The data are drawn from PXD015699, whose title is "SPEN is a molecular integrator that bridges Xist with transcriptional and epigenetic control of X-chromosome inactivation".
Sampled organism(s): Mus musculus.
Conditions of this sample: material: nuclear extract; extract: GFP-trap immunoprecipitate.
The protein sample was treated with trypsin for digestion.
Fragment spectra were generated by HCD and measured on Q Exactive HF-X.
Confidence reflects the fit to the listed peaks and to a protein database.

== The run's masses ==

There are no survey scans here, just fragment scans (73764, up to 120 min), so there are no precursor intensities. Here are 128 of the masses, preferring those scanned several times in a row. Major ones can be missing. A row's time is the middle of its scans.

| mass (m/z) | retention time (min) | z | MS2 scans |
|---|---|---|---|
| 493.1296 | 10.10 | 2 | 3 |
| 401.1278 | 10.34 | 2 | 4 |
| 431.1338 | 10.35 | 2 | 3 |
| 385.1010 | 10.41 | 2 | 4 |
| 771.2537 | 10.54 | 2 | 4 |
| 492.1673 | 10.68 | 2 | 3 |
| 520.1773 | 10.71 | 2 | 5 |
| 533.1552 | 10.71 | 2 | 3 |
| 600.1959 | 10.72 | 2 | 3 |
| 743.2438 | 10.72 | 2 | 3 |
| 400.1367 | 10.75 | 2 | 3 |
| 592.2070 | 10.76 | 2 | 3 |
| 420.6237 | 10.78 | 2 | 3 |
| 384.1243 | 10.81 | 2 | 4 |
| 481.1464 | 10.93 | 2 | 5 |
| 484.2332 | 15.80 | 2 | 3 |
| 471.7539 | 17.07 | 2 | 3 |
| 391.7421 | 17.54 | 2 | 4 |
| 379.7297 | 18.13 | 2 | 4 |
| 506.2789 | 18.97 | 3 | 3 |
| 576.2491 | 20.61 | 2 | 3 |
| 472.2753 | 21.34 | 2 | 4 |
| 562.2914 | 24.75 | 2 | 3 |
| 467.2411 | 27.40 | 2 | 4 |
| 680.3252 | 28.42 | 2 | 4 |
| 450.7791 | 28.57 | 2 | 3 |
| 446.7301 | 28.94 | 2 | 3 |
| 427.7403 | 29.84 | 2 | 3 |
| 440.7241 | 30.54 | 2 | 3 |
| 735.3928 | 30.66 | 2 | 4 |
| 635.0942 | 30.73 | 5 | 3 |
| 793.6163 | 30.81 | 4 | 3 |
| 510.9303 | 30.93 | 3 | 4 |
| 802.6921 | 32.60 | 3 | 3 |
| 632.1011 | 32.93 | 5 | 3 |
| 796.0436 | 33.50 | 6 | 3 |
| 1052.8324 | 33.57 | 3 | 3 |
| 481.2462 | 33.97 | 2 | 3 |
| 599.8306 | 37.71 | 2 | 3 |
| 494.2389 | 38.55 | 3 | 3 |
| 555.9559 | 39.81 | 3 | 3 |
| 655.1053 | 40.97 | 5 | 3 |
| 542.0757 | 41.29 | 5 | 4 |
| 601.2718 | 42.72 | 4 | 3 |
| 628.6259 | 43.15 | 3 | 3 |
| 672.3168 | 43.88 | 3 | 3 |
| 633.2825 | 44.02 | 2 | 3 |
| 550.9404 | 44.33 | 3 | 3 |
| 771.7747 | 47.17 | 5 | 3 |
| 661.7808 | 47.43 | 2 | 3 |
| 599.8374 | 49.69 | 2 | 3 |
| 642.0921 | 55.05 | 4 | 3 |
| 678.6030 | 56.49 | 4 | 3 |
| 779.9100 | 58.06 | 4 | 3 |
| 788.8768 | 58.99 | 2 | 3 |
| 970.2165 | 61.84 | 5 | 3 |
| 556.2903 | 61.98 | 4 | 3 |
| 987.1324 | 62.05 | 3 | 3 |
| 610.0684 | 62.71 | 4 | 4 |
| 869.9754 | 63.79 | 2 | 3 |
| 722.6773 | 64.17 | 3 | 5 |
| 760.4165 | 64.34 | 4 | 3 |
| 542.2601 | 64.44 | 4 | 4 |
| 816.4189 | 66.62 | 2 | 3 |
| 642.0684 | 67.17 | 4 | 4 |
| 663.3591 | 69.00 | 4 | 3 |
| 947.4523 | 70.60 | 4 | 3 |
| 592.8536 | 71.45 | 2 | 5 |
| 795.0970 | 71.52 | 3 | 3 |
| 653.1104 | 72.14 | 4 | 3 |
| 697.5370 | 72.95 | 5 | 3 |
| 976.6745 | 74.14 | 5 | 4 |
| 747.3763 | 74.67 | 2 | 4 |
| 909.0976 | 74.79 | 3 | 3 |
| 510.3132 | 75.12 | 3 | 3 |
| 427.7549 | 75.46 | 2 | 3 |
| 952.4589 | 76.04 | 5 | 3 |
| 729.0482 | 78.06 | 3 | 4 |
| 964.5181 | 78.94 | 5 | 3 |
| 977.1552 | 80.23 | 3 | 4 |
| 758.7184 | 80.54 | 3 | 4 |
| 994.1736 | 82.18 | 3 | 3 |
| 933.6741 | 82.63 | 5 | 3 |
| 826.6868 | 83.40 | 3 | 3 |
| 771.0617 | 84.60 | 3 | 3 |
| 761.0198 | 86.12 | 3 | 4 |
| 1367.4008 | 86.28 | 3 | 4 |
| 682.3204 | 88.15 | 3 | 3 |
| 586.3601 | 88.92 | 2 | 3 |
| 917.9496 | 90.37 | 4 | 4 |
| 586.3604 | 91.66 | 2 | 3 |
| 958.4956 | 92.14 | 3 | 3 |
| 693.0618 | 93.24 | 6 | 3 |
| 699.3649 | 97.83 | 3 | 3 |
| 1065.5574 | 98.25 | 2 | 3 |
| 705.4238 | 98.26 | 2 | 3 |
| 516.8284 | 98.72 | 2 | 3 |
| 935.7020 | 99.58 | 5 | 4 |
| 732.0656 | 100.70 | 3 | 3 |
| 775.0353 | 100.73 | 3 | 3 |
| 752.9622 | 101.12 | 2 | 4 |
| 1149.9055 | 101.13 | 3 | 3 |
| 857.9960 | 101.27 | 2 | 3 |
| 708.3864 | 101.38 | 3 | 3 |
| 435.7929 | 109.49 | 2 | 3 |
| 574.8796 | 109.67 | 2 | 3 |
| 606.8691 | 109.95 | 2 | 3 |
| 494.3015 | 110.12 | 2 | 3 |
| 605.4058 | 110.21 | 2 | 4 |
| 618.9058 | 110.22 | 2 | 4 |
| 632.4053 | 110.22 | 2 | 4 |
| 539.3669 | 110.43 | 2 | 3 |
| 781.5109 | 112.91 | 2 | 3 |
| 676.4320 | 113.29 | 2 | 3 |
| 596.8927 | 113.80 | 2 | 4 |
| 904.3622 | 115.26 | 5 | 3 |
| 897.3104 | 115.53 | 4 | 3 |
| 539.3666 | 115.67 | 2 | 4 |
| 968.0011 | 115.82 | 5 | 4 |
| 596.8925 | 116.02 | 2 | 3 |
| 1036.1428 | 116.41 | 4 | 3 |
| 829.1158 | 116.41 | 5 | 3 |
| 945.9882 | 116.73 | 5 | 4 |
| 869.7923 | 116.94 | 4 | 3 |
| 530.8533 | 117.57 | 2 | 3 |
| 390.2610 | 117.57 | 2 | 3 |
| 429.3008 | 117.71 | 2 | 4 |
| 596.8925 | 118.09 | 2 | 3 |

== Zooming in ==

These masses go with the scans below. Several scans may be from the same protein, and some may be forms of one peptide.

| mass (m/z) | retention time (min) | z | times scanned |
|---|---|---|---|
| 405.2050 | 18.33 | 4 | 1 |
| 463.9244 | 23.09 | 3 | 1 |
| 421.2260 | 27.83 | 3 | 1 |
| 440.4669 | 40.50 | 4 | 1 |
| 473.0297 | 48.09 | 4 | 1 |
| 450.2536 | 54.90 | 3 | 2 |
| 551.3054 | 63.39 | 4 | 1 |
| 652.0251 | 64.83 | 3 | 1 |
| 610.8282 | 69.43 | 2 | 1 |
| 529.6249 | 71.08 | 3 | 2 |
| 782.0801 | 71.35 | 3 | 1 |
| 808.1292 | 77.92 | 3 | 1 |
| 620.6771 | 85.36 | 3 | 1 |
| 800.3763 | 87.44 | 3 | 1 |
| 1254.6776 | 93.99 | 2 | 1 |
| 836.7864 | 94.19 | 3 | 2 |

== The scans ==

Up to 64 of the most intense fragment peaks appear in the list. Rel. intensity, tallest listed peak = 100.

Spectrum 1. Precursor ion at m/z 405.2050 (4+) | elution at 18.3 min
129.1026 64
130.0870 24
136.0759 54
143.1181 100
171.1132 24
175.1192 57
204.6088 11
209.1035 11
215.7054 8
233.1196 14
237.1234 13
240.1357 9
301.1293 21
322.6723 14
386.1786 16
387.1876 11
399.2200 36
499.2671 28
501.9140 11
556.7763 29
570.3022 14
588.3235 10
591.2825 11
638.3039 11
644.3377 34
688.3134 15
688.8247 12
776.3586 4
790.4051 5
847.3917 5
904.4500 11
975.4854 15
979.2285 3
First choice: AVATYHANTEREQK
Estimated probability: 99%
Other candidates: none close
From: SWI/SNF-related matrix-associated actin-dependent regulator of chromatin subfamily A member 4 (Smarca4, Q3TKT4)
Peak annotations:
| m/z | ion |
|---|---|
| 143.1181 | a2+ |
| 129.1026 | y1-H2O+ |
| 136.0759 | Y immonium |
| 556.7763 | y9++ |
| 171.1132 | b2+ |
| 130.0870 | y1-NH3+ |
| 301.1293 | YH internal |
| 975.4854 | y8+ |
| 688.8247 | y11++ |
| 209.1035 | HA internal |
| 904.4500 | y7+ |
| 638.3039 | y10++ |
| 387.1876 | y3-NH3+ |
| 790.4051 | y6+ |

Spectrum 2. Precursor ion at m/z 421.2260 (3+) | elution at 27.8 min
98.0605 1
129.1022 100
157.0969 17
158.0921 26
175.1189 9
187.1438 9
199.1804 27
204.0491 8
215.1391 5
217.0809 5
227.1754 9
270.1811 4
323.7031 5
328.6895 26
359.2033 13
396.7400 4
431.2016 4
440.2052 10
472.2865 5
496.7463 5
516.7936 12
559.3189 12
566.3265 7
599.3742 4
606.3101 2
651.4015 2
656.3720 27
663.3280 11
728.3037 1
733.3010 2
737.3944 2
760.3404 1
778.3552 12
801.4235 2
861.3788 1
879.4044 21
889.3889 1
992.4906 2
First choice: GVLLTDGSEKDK
Estimated probability: 99%
Other candidates: none close
From: SWI/SNF-related matrix-associated actin-dependent regulator of chromatin subfamily A member 4 (Smarca4, Q3TKT4)
Peak annotations:
| m/z | ion |
|---|---|
| 129.1022 | a2+ |
| 199.1804 | LL-CO internal |
| 879.4044 | y8+ |
| 157.0969 | b2+ |
| 778.3552 | y7+ |
| 663.3280 | y6+ |
| 440.2052 | y8++ |
| 187.1438 | LT-CO internal |
| 227.1754 | LL internal |
| 215.1391 | LT internal |
| 217.0809 | TD internal |
| 496.7463 | y9++ |
| 270.1811 | b3+ |
| 431.2016 | y8-H2O++ |
| 606.3101 | y5+ |
| 992.4906 | y9+ |
| 760.3404 | y7-H2O+ |

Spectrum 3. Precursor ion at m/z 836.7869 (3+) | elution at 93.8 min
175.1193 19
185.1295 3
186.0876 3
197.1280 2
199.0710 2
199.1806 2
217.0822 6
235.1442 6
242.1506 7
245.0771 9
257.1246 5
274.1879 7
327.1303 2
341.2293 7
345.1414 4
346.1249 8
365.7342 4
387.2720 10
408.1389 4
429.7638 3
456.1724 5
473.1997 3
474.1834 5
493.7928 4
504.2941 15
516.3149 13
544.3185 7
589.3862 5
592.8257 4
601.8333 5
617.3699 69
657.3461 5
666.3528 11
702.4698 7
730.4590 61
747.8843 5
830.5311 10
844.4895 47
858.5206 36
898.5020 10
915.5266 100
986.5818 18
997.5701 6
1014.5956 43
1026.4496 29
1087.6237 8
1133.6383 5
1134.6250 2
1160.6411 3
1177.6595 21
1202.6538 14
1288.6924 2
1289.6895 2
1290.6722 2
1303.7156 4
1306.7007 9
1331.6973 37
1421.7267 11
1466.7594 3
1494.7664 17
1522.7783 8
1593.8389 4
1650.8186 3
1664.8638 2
First choice: RLAYLLQQTDEYVANLTELVR
Estimated probability: 99%
Other candidates: none close
From: SWI/SNF-related matrix-associated actin-dependent regulator of chromatin subfamily A member 4 (Smarca4, Q3TKT4)
Peak annotations:
| m/z | ion |
|---|---|
| 915.5266 | y8+ |
| 730.4590 | b6+ |
| 844.4895 | y7+ |
| 1014.5956 | y9+ |
| 1331.6973 | b11+ |
| 858.5206 | b7+ |
| 1177.6595 | y10+ |
| 175.1193 | y1+ |
| 986.5818 | b8+ |
| 1494.7664 | b12+ |
| 504.2941 | b4+ |
| 1202.6538 | b10+ |
| 516.3149 | y4+ |
| 666.3528 | b11++ |
| 1421.7267 | y12+ |
| 830.5311 | a7+ |
| 898.5020 | y8-NH3+ |
| 387.2720 | y3+ |
| 245.0771 | DE internal |
| 1306.7007 | y11+ |
| 1087.6237 | b9+ |
| 1522.7783 | y13+ |
| 346.1249 | TDE internal |
| 274.1879 | y2+ |
| 341.2293 | b3+ |
| 544.3185 | b9++ |
| 702.4698 | a6+ |
| 242.1506 | LQ internal |
| 997.5701 | y9-NH3+ |
| 217.0822 | TD internal |
| 657.3461 | b11-H2O++ |
| 747.8843 | b12++ |
| 257.1246 | QQ internal |
| 474.1834 | QTDE internal |
| 601.8333 | b10++ |
| 345.1414 | QTD internal |
| 493.7928 | b8++ |
| 365.7342 | b6++ |
| 408.1389 | DEY internal |
| 1593.8389 | b13+ |
| 592.8257 | b10-H2O++ |
| 1466.7594 | a12+ |
| 1160.6411 | y10-NH3+ |
| 429.7638 | b7++ |
| 186.0876 | AN internal |
| 473.1997 | QQTD internal |
| 185.1295 | LA internal |
| 1289.6895 | y11-H2O+ iso1 |
| 327.1303 | QTD-H2O internal |
| 1288.6924 | y11-H2O+ |
| 1664.8638 | b14+ |
| 199.0710 | TD-H2O internal |

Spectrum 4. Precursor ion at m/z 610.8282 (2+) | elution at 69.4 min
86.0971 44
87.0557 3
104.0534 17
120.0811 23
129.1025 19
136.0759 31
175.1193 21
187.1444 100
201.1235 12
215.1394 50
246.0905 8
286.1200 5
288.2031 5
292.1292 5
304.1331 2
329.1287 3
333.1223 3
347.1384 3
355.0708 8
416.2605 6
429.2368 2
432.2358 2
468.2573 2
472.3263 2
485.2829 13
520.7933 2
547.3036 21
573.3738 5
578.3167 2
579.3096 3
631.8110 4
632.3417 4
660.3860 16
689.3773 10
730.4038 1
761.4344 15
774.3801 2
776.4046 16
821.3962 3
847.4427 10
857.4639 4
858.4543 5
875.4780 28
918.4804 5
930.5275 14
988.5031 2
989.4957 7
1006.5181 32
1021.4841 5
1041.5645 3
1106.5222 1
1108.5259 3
First choice: TLMNTIMQLR
Estimated probability: 99%
Other candidates: none close
From: SWI/SNF-related matrix-associated actin-dependent regulator of chromatin subfamily A member 4 (Smarca4, Q3TKT4) (or a close relative)
Peak annotations:
| m/z | ion |
|---|---|
| 187.1444 | a2+ |
| 215.1394 | b2+ |
| 86.0971 | L/I immonium |
| 1006.5181 | y8+ |
| 875.4780 | y7+ |
| 547.3036 | y4+ |
| 175.1193 | y1+ |
| 104.0534 | M immonium |
| 660.3860 | y5+ |
| 761.4344 | y6+ |
| 246.0905 | MN internal |
| 989.4957 | y8-NH3+ |
| 416.2605 | y3+ |
| 858.4543 | y7-NH3+ |
| 288.2031 | y2+ |
| 857.4639 | y7-H2O+ |
| 347.1384 | MNT internal |
| 87.0557 | N immonium |
| 329.1287 | MNT-H2O internal |
| 429.2368 | y7-H2O++ |
| 988.5031 | y8-H2O+ |

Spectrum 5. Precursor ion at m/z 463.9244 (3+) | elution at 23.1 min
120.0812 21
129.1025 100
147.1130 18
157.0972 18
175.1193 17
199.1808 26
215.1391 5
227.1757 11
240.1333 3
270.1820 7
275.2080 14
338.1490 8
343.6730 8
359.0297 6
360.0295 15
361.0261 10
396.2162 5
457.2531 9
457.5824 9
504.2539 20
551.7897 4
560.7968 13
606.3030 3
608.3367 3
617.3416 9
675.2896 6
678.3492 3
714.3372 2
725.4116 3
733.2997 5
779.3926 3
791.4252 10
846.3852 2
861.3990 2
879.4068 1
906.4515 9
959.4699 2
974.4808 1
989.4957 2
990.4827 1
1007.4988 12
Against scan 2, the neutral mass is about 128.10 Da heavier. The peaks in common include scan 2's b2+ and b3+. Shifted by that mass, divided by the ion's charge: that scan's y6+ to 791.4252 (y7+ here), y7+ to 906.4515 (y8+ here), y8+ to 1007.4988 (y9+ here), y8++ to 504.2539 (y9++ here), y9++ to 560.7968 (y10++ here).
First choice: GVLLTDGSEKDKK
Estimated probability: 99%
Other candidates: none close
From: SWI/SNF-related matrix-associated actin-dependent regulator of chromatin subfamily A member 4 (Smarca4, Q3TKT4)
Peak annotations:
| m/z | ion |
|---|---|
| 129.1025 | a2+ |
| 199.1808 | LL-CO internal |
| 504.2539 | y9++ |
| 147.1130 | y1+ |
| 157.0972 | b2+ |
| 275.2080 | y2+ |
| 560.7968 | y10++ |
| 1007.4988 | y9+ |
| 227.1757 | LL internal |
| 791.4252 | y7+ |
| 617.3416 | y11++ |
| 906.4515 | y8+ |
| 270.1820 | b3+ |
| 396.2162 | y7++ |
| 215.1391 | LT internal |
| 551.7897 | y10-H2O++ |
| 608.3367 | y11-H2O++ |
| 989.4957 | y9-H2O+ |
| 990.4827 | y9-NH3+ |

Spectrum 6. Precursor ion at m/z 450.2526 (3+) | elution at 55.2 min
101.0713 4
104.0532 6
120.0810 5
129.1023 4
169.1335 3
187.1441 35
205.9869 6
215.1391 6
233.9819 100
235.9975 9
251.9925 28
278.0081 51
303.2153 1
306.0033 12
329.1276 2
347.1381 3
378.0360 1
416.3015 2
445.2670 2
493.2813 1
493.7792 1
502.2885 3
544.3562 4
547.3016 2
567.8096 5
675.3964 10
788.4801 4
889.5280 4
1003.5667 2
Compared with scan 4, the neutral mass is about 128.09 Da heavier. Recurring here: that scan's b2+. Shifted by that mass: scan 4's y1+ to 303.2153 (y2+ here), y2+ to 416.3015 (y3+ here), y3+ to 544.3562 (y4+ here), y4+ to 675.3964 (y5+ here), y5+ to 788.4801 (y6+ here).
First choice: TLMNTIMQLRK
Estimated probability: 99%
Other candidates: none close
From: SWI/SNF-related matrix-associated actin-dependent regulator of chromatin subfamily A member 4 (Smarca4, Q3TKT4) (or a close relative)
Peak annotations:
| m/z | ion |
|---|---|
| 187.1441 | a2+ |
| 675.3964 | y5+ |
| 215.1391 | b2+ |
| 104.0532 | M immonium |
| 567.8096 | y9++ |
| 129.1023 | y1-H2O+ |
| 788.4801 | y6+ |
| 101.0713 | Q immonium |
| 889.5280 | y7+ |
| 544.3562 | y4+ |
| 347.1381 | MNT internal |
| 502.2885 | y8++ |
| 1003.5667 | y8+ |
| 445.2670 | y7++ |
| 329.1276 | MNT-H2O internal |
| 416.3015 | y3+ |
| 493.7792 | y8-NH3++ |
| 303.2153 | y2+ |
| 493.2813 | y8-H2O++ |

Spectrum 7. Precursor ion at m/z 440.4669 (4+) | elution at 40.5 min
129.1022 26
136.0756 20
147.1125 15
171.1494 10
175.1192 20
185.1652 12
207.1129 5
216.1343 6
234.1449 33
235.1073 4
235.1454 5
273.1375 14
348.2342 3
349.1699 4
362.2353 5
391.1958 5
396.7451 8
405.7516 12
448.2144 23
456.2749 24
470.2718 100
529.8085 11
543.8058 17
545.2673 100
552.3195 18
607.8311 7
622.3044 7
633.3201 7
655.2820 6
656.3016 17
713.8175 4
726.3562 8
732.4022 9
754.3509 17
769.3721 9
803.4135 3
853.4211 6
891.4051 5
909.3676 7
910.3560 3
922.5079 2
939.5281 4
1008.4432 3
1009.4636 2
First choice: VYRYDGVHFSVSDSK
Estimated probability: 99%
Other candidates: none close
From: Histone-lysine N-methyltransferase SETD1A (Setd1a, E9PYH6)
Peak annotations:
| m/z | ion |
|---|---|
| 234.1449 | y2+ |
| 129.1022 | y1-H2O+ |
| 136.0756 | Y immonium |
| 754.3509 | b6+ |
| 147.1125 | y1+ |
| 769.3721 | y7+ |
| 726.3562 | a6+ |
| 622.3044 | y6+ |
| 853.4211 | b7+ |
| 216.1343 | y2-H2O+ |
| 235.1454 | a2+ |
| 349.1699 | y3+ |

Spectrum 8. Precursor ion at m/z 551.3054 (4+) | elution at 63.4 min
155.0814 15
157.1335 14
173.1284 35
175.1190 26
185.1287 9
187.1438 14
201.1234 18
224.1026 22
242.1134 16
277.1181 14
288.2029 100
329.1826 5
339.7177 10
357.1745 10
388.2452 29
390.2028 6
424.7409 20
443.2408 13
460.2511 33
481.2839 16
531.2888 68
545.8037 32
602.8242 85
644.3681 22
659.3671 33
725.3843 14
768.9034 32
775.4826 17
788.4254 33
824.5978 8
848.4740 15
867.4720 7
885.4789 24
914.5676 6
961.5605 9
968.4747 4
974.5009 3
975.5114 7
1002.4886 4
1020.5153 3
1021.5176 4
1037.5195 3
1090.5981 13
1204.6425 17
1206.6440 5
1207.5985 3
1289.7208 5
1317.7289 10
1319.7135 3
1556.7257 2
First choice: IAHRIQELENLPGSLAGDLR
Estimated probability: 99%
Other candidates: none close
From: SWI/SNF-related matrix-associated actin-dependent regulator of chromatin subfamily A member 4 (Smarca4, Q3TKT4)
Peak annotations:
| m/z | ion |
|---|---|
| 288.2029 | y2+ |
| 602.8242 | b10++ |
| 531.2888 | y5+ |
| 173.1284 | SL-CO internal |
| 788.4254 | y8+ |
| 460.2511 | y4+ |
| 659.3671 | b11++ |
| 545.8037 | b9++ |
| 175.1190 | y1+ |
| 885.4789 | y9+ |
| 224.1026 | PGS-H2O internal |
| 644.3681 | y6+ |
| 424.7409 | b7++ |
| 201.1234 | SL internal |
| 1204.6425 | b10+ |
| 242.1134 | PGS internal |
| 481.2839 | b8++ |
| 848.4740 | b7+ |
| 155.0814 | PG internal |
| 157.1335 | a2+ |
| 1090.5981 | b9+ |
| 443.2408 | y9++ |
| 1317.7289 | b11+ |
| 357.1745 | LEN internal |
| 185.1287 | b2+ |
| 961.5605 | b8+ |
| 867.4720 | y9-H2O+ |
| 329.1826 | GSLA internal |

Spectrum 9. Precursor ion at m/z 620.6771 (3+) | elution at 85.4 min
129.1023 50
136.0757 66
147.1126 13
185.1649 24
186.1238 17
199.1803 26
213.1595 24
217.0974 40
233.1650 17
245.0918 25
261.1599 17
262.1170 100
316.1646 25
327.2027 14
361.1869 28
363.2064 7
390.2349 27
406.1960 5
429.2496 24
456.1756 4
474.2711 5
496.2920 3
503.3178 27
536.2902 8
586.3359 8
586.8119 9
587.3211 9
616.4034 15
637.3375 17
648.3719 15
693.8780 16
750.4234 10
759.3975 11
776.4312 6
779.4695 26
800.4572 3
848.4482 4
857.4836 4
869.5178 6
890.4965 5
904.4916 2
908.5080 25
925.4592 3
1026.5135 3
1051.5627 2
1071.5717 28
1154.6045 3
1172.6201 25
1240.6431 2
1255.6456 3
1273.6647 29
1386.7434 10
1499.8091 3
First choice: FNVLLTTYEYIIKDK
Estimated probability: 99%
Other candidates: none close
From: SWI/SNF-related matrix-associated actin-dependent regulator of chromatin subfamily A member 4 (Smarca4, Q3TKT4) (or a close relative)
Peak annotations:
| m/z | ion |
|---|---|
| 262.1170 | b2+ |
| 136.0757 | Y immonium |
| 129.1023 | y1-H2O+ |
| 1273.6647 | y10+ |
| 1071.5717 | y8+ |
| 361.1869 | b3+ |
| 503.3178 | y4+ |
| 390.2349 | y3+ |
| 779.4695 | y6+ |
| 1172.6201 | y9+ |
| 908.5080 | y7+ |
| 245.0918 | b2-NH3+ |
| 185.1649 | VL-CO internal |
| 213.1595 | VL internal |
| 637.3375 | y10++ |
| 693.8780 | y11++ |
| 616.4034 | y5+ |
| 327.2027 | NVL internal |
| 147.1126 | y1+ |
| 750.4234 | y12++ |
| 1386.7434 | y11+ |
| 586.8119 | y9++ |
| 536.2902 | y8++ |
| 890.4965 | y7-H2O+ |
| 474.2711 | b4+ |
| 406.1960 | EYI internal |
| 848.4482 | b14-H2O++ |
| 456.1756 | YEY internal |
| 1255.6456 | y10-H2O+ |
| 1154.6045 | y9-H2O+ |

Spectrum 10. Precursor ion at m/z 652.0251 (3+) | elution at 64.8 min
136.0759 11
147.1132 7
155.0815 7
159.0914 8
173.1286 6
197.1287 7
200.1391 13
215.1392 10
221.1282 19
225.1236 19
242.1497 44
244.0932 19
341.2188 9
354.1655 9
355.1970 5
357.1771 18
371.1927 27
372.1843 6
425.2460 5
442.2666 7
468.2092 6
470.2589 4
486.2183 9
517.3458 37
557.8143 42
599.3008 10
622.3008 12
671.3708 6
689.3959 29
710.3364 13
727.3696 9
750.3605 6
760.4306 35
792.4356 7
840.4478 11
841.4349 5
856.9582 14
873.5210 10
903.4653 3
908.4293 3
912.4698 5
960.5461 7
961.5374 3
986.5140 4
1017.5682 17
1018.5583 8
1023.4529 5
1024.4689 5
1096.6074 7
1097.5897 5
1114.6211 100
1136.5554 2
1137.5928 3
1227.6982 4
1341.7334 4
First choice: IQELENLPGSLAGDLRTK
Estimated probability: 99%
Other candidates: none close
From: SWI/SNF-related matrix-associated actin-dependent regulator of chromatin subfamily A member 4 (Smarca4, Q3TKT4)
Peak annotations:
| m/z | ion |
|---|---|
| 1114.6211 | y11+ |
| 242.1497 | b2+ |
| 557.8143 | y11++ |
| 517.3458 | y4+ |
| 760.4306 | y7+ |
| 689.3959 | y6+ |
| 371.1927 | b3+ |
| 244.0932 | EN internal |
| 225.1236 | b2-NH3+ |
| 357.1771 | LEN internal |
| 1017.5682 | y10+ |
| 856.9582 | y16++ |
| 710.3364 | b6-NH3+ |
| 840.4478 | b7+ |
| 873.5210 | y8+ |
| 486.2183 | ELEN internal |
| 727.3696 | b6+ |
| 354.1655 | b3-NH3+ |
| 155.0815 | PG internal |
| 960.5461 | y9+ |
| 1096.6074 | y11-H2O+ |
| 792.4356 | y15++ |
| 147.1132 | y1+ |
| 671.3708 | y13++ |
| 912.4698 | y17-NH3++ |
| 1097.5897 | y11-NH3+ |
| 355.1970 | LPGS internal |
| 470.2589 | LENL internal |
| 1227.6982 | y12+ |
| 1341.7334 | y13+ |
Looks chimeric with: AKFPFGGLLDSAQASETSK (3+), giving b2+ 200.1391, y6+ 622.3008, y7+ 750.3605, y9+ 908.4293, y10+ 1023.4529

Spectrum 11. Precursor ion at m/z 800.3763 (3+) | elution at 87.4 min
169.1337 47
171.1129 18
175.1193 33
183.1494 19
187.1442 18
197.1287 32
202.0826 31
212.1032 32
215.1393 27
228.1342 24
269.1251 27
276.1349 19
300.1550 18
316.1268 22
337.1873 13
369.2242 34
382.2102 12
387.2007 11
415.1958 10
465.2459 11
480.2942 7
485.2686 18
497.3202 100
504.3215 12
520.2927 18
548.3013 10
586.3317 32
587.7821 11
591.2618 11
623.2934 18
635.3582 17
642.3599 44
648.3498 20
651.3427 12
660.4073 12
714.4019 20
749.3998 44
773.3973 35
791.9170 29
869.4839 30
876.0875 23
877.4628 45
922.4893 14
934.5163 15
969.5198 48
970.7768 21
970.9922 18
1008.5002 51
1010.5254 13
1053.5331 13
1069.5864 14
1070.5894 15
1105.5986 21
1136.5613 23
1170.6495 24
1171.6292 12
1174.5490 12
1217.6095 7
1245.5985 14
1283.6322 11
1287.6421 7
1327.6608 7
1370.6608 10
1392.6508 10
First choice: LGAQWGGMPMSFQMQTQMLTR
Estimated probability: 99%
Other candidates: none close
From: Histone-lysine N-methyltransferase SETD1A (Setd1a, E9PYH6)
Peak annotations:
| m/z | ion |
|---|---|
| 1008.5002 | y8+ |
| 877.4628 | y7+ |
| 749.3998 | y6+ |
| 175.1193 | y1+ |
| 1136.5613 | y9+ |
| 648.3498 | y5+ |
| 171.1129 | b2+ |
| 520.2927 | y4+ |
| 1283.6322 | y10+ |
| 1370.6608 | y11+ |

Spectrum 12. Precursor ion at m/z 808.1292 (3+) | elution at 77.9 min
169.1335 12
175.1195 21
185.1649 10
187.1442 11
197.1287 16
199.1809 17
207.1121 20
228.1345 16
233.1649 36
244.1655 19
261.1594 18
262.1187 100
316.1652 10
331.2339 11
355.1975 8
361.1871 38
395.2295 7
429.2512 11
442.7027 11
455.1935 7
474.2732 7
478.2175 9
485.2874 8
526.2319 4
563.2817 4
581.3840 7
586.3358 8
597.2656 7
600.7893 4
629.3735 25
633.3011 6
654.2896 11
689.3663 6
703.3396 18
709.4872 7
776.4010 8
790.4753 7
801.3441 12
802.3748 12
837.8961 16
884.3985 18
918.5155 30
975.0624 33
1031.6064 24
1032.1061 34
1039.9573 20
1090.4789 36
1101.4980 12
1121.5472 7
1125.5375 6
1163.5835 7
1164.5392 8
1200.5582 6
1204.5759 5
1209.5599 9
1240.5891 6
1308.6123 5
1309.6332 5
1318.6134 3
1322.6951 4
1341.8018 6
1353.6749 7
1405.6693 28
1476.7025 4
Compared with scan 9, this peptide measures about 562.36 Da heavier. The peaks in common include that scan's b2+, b3+ and b4+. Moved by the same mass, divided by the ion's charge: scan 9's y6+ to 1341.8018 (y11+ here), y10++ to 918.5155 (y15++ here), y11++ to 975.0624 (y16++ here), y12++ to 1031.6064 (y17++ here).
First choice: FNVLLTTYEYIIKDKHILAK
Estimated probability: 90%
Other candidates: none close
From: SWI/SNF-related matrix-associated actin-dependent regulator of chromatin subfamily A member 4 (Smarca4, Q3TKT4) (or a close relative)
Peak annotations:
| m/z | ion |
|---|---|
| 262.1187 | b2+ |
| 361.1871 | b3+ |
| 1032.1061 | y17++ iso1 |
| 975.0624 | y16++ |
| 918.5155 | y15++ |
| 1031.6064 | y17++ |
| 331.2339 | y3+ |
| 581.3840 | y5+ |
| 474.2732 | b4+ |
| 1341.8018 | y11+ |

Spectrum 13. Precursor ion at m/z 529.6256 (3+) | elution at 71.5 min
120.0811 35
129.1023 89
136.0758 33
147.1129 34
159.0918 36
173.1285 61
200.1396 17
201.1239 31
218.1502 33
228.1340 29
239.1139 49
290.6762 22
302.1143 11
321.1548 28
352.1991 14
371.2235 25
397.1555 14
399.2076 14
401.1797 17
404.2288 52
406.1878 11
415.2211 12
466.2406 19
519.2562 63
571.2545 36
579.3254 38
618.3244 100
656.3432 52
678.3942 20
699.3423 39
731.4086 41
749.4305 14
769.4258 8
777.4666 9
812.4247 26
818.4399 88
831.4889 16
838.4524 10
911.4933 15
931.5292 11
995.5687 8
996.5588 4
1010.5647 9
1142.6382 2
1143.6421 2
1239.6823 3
First choice: LKEPGMLSLVDWAK
Estimated probability: 99%
Other candidates: none close
From: Histone-lysine N-methyltransferase SETD1A (Setd1a, E9PYH6)
Peak annotations:
| m/z | ion |
|---|---|
| 618.3244 | y5+ |
| 129.1023 | y1-H2O+ |
| 818.4399 | y7+ |
| 519.2562 | y4+ |
| 404.2288 | y3+ |
| 656.3432 | b6+ |
| 731.4086 | y6+ |
| 159.0918 | W immonium |
| 147.1129 | y1+ |
| 218.1502 | y2+ |
| 201.1239 | y2-NH3+ |
| 401.1797 | VDW internal |
| 200.1396 | y2-H2O+ |
| 399.2076 | PGML internal |
| 415.2211 | SLVD internal |
| 931.5292 | y8+ |
| 302.1143 | DW internal |
| 838.4524 | b8-H2O+ |
| 769.4258 | b7+ |

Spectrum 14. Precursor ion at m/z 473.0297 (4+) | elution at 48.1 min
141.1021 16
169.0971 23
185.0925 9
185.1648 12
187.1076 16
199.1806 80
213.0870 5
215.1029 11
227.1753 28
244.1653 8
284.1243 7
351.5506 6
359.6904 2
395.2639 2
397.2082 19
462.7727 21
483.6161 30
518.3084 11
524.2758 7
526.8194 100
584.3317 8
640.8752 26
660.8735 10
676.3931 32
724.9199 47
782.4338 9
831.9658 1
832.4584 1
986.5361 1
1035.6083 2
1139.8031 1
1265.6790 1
First choice: LIVDPALDPALRRPSQK
Estimated probability: 90%
Other candidates: none close
From: Histone-lysine N-methyltransferase SETD1A (Setd1a, E9PYH6)
Peak annotations:
| m/z | ion |
|---|---|
| 526.8194 | y9++ |
| 199.1806 | a2+ |
| 724.9199 | y13++ |
| 676.3931 | y12++ |
| 483.6161 | y13+++ |
| 227.1753 | b2+ |
| 640.8752 | y11++ |
| 169.0971 | PA internal |
| 397.2082 | DPAL internal |
| 187.1076 | VD-CO internal |
| 141.1021 | PA-CO internal |
| 518.3084 | y9-NH3++ |
| 215.1029 | VD internal |
| 782.4338 | y14++ |
| 185.0925 | PS internal |
| 584.3317 | y10++ |
| 284.1243 | DPA internal |
| 351.5506 | y9+++ |
| 213.0870 | DP internal |
| 1035.6083 | y9-NH3+ |
| 831.9658 | y15++ |

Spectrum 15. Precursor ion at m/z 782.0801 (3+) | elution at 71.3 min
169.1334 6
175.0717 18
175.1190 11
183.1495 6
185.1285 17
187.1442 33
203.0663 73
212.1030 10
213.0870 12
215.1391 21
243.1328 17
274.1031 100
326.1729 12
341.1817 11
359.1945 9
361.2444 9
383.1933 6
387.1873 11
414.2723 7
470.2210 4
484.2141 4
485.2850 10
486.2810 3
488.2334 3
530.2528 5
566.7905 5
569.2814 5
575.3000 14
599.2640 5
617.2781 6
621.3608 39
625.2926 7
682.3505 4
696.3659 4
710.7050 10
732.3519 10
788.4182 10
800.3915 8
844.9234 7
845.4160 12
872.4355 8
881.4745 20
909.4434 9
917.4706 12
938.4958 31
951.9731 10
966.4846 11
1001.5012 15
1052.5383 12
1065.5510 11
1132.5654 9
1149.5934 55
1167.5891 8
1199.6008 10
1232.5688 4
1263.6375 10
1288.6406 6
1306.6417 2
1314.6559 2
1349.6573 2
First choice: TLKAIEEGTLEEIEEEVRQK
Estimated probability: 90%
Other candidates: none close
From: a variant or close relative of SWI/SNF-related matrix-associated actin-dependent regulator of chromatin subfamily A member 4 (Smarca4, Q3TKT4)
Peak annotations:
| m/z | ion |
|---|---|
| 187.1442 | a2+ |
| 215.1391 | b2+ |
| 1001.5012 | y17++ |
| 917.4706 | y7+ |
| 1065.5510 | y18++ |
| 710.7050 | y18+++ |
| 909.4434 | y15++ |
| 844.9234 | y14++ |
| 414.2723 | b4+ |
| 1288.6406 | y10+ |
Looks chimeric with: SDALETLGFLNHYQM[+15.9949]KNPNGPYPYTLK (4+), giving b2+ 203.0663, b3+ 274.1031, y3+ 361.2444, b4+ 387.1873, b6+ 617.2781, y5+ 621.3608, y7+ 881.4745, y8+ 938.4958, y9+ 1052.5383, y10+ 1149.5934, y11+ 1263.6375

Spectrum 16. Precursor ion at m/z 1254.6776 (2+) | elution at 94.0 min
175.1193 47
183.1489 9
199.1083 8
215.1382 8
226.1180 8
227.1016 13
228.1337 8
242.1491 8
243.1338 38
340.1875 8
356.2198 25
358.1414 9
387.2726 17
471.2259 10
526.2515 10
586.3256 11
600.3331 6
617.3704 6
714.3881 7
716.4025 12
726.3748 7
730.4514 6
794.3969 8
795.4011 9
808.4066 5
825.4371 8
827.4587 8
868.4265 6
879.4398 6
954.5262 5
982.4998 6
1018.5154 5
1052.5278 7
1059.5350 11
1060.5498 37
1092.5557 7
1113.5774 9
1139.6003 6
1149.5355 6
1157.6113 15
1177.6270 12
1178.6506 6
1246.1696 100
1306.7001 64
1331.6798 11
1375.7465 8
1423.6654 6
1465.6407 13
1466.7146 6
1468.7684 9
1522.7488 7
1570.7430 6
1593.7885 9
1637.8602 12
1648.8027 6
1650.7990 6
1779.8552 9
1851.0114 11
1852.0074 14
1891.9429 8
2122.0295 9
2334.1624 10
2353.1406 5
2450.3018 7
The same neutral mass as scan 3, at another charge and at about the same time. The peaks in common include scan 3's b6+, b11+, y1+, y3+, y11+ and y13+.
First choice: RLAYLLQQTDEYVANLTELVR
Estimated probability: 90%
Other candidates: none close
From: SWI/SNF-related matrix-associated actin-dependent regulator of chromatin subfamily A member 4 (Smarca4, Q3TKT4)
Peak annotations:
| m/z | ion |
|---|---|
| 1246.1696 | prec-NH3++ |
| 1306.7001 | y11+ |
| 175.1193 | y1+ |
| 387.2726 | y3+ |
| 1177.6270 | y10+ |
| 1331.6798 | b11+ |
| 2334.1624 | b20+ |
| 2122.0295 | b18+ |
| 1593.7885 | b13+ |
| 827.4587 | y7-NH3+ |
| 1891.9429 | y16+ |
| 1522.7488 | y13+ |
| 1052.5278 | b18-H2O++ |
| 617.3704 | b5+ |
| 1650.7990 | y14+ |
| 600.3331 | y5-NH3+ |
| 730.4514 | b6+ |

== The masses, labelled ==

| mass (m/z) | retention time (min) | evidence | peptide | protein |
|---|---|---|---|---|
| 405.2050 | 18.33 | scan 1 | AVATYHANTEREQK | Smarca4 |
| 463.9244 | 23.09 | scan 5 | GVLLTDGSEKDKK | Smarca4 |
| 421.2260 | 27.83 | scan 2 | GVLLTDGSEKDK | Smarca4 |
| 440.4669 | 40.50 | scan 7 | VYRYDGVHFSVSDSK | Setd1a |
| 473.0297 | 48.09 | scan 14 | LIVDPALDPALRRPSQK | Setd1a |
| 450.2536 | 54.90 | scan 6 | TLMNTIMQLRK | Smarca4 (or a close relative) |
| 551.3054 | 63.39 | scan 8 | IAHRIQELENLPGSLAGDLR | Smarca4 |
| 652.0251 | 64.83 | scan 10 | IQELENLPGSLAGDLRTK | Smarca4 |
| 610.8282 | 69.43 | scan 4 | TLMNTIMQLR | Smarca4 (or a close relative) |
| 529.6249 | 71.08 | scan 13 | LKEPGMLSLVDWAK | Setd1a |
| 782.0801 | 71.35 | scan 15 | TLKAIEEGTLEEIEEEVRQK | a variant or close relative of Smarca4 |
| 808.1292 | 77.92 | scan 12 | FNVLLTTYEYIIKDKHILAK | Smarca4 (or a close relative) |
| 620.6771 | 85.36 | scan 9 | FNVLLTTYEYIIKDK | Smarca4 (or a close relative) |
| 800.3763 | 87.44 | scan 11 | LGAQWGGMPMSFQMQTQMLTR | Setd1a |
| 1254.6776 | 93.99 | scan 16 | RLAYLLQQTDEYVANLTELVR | Smarca4 |
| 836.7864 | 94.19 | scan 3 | RLAYLLQQTDEYVANLTELVR | Smarca4 |

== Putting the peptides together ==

- Scans 1, 2, 3, 4, 5, 6, 8, 9, 10, 12, 15 and 16: 11 peptides of SWI/SNF-related matrix-associated actin-dependent regulator of chromatin subfamily A member 4 (Smarca4, Q3TKT4) or of its close relatives.
- Scans 7, 11, 13 and 14: 4 peptides of Histone-lysine N-methyltransferase SETD1A (Setd1a, E9PYH6). These scans cover residues 22-53, 684-704 and 870-883 of its 1716 residues.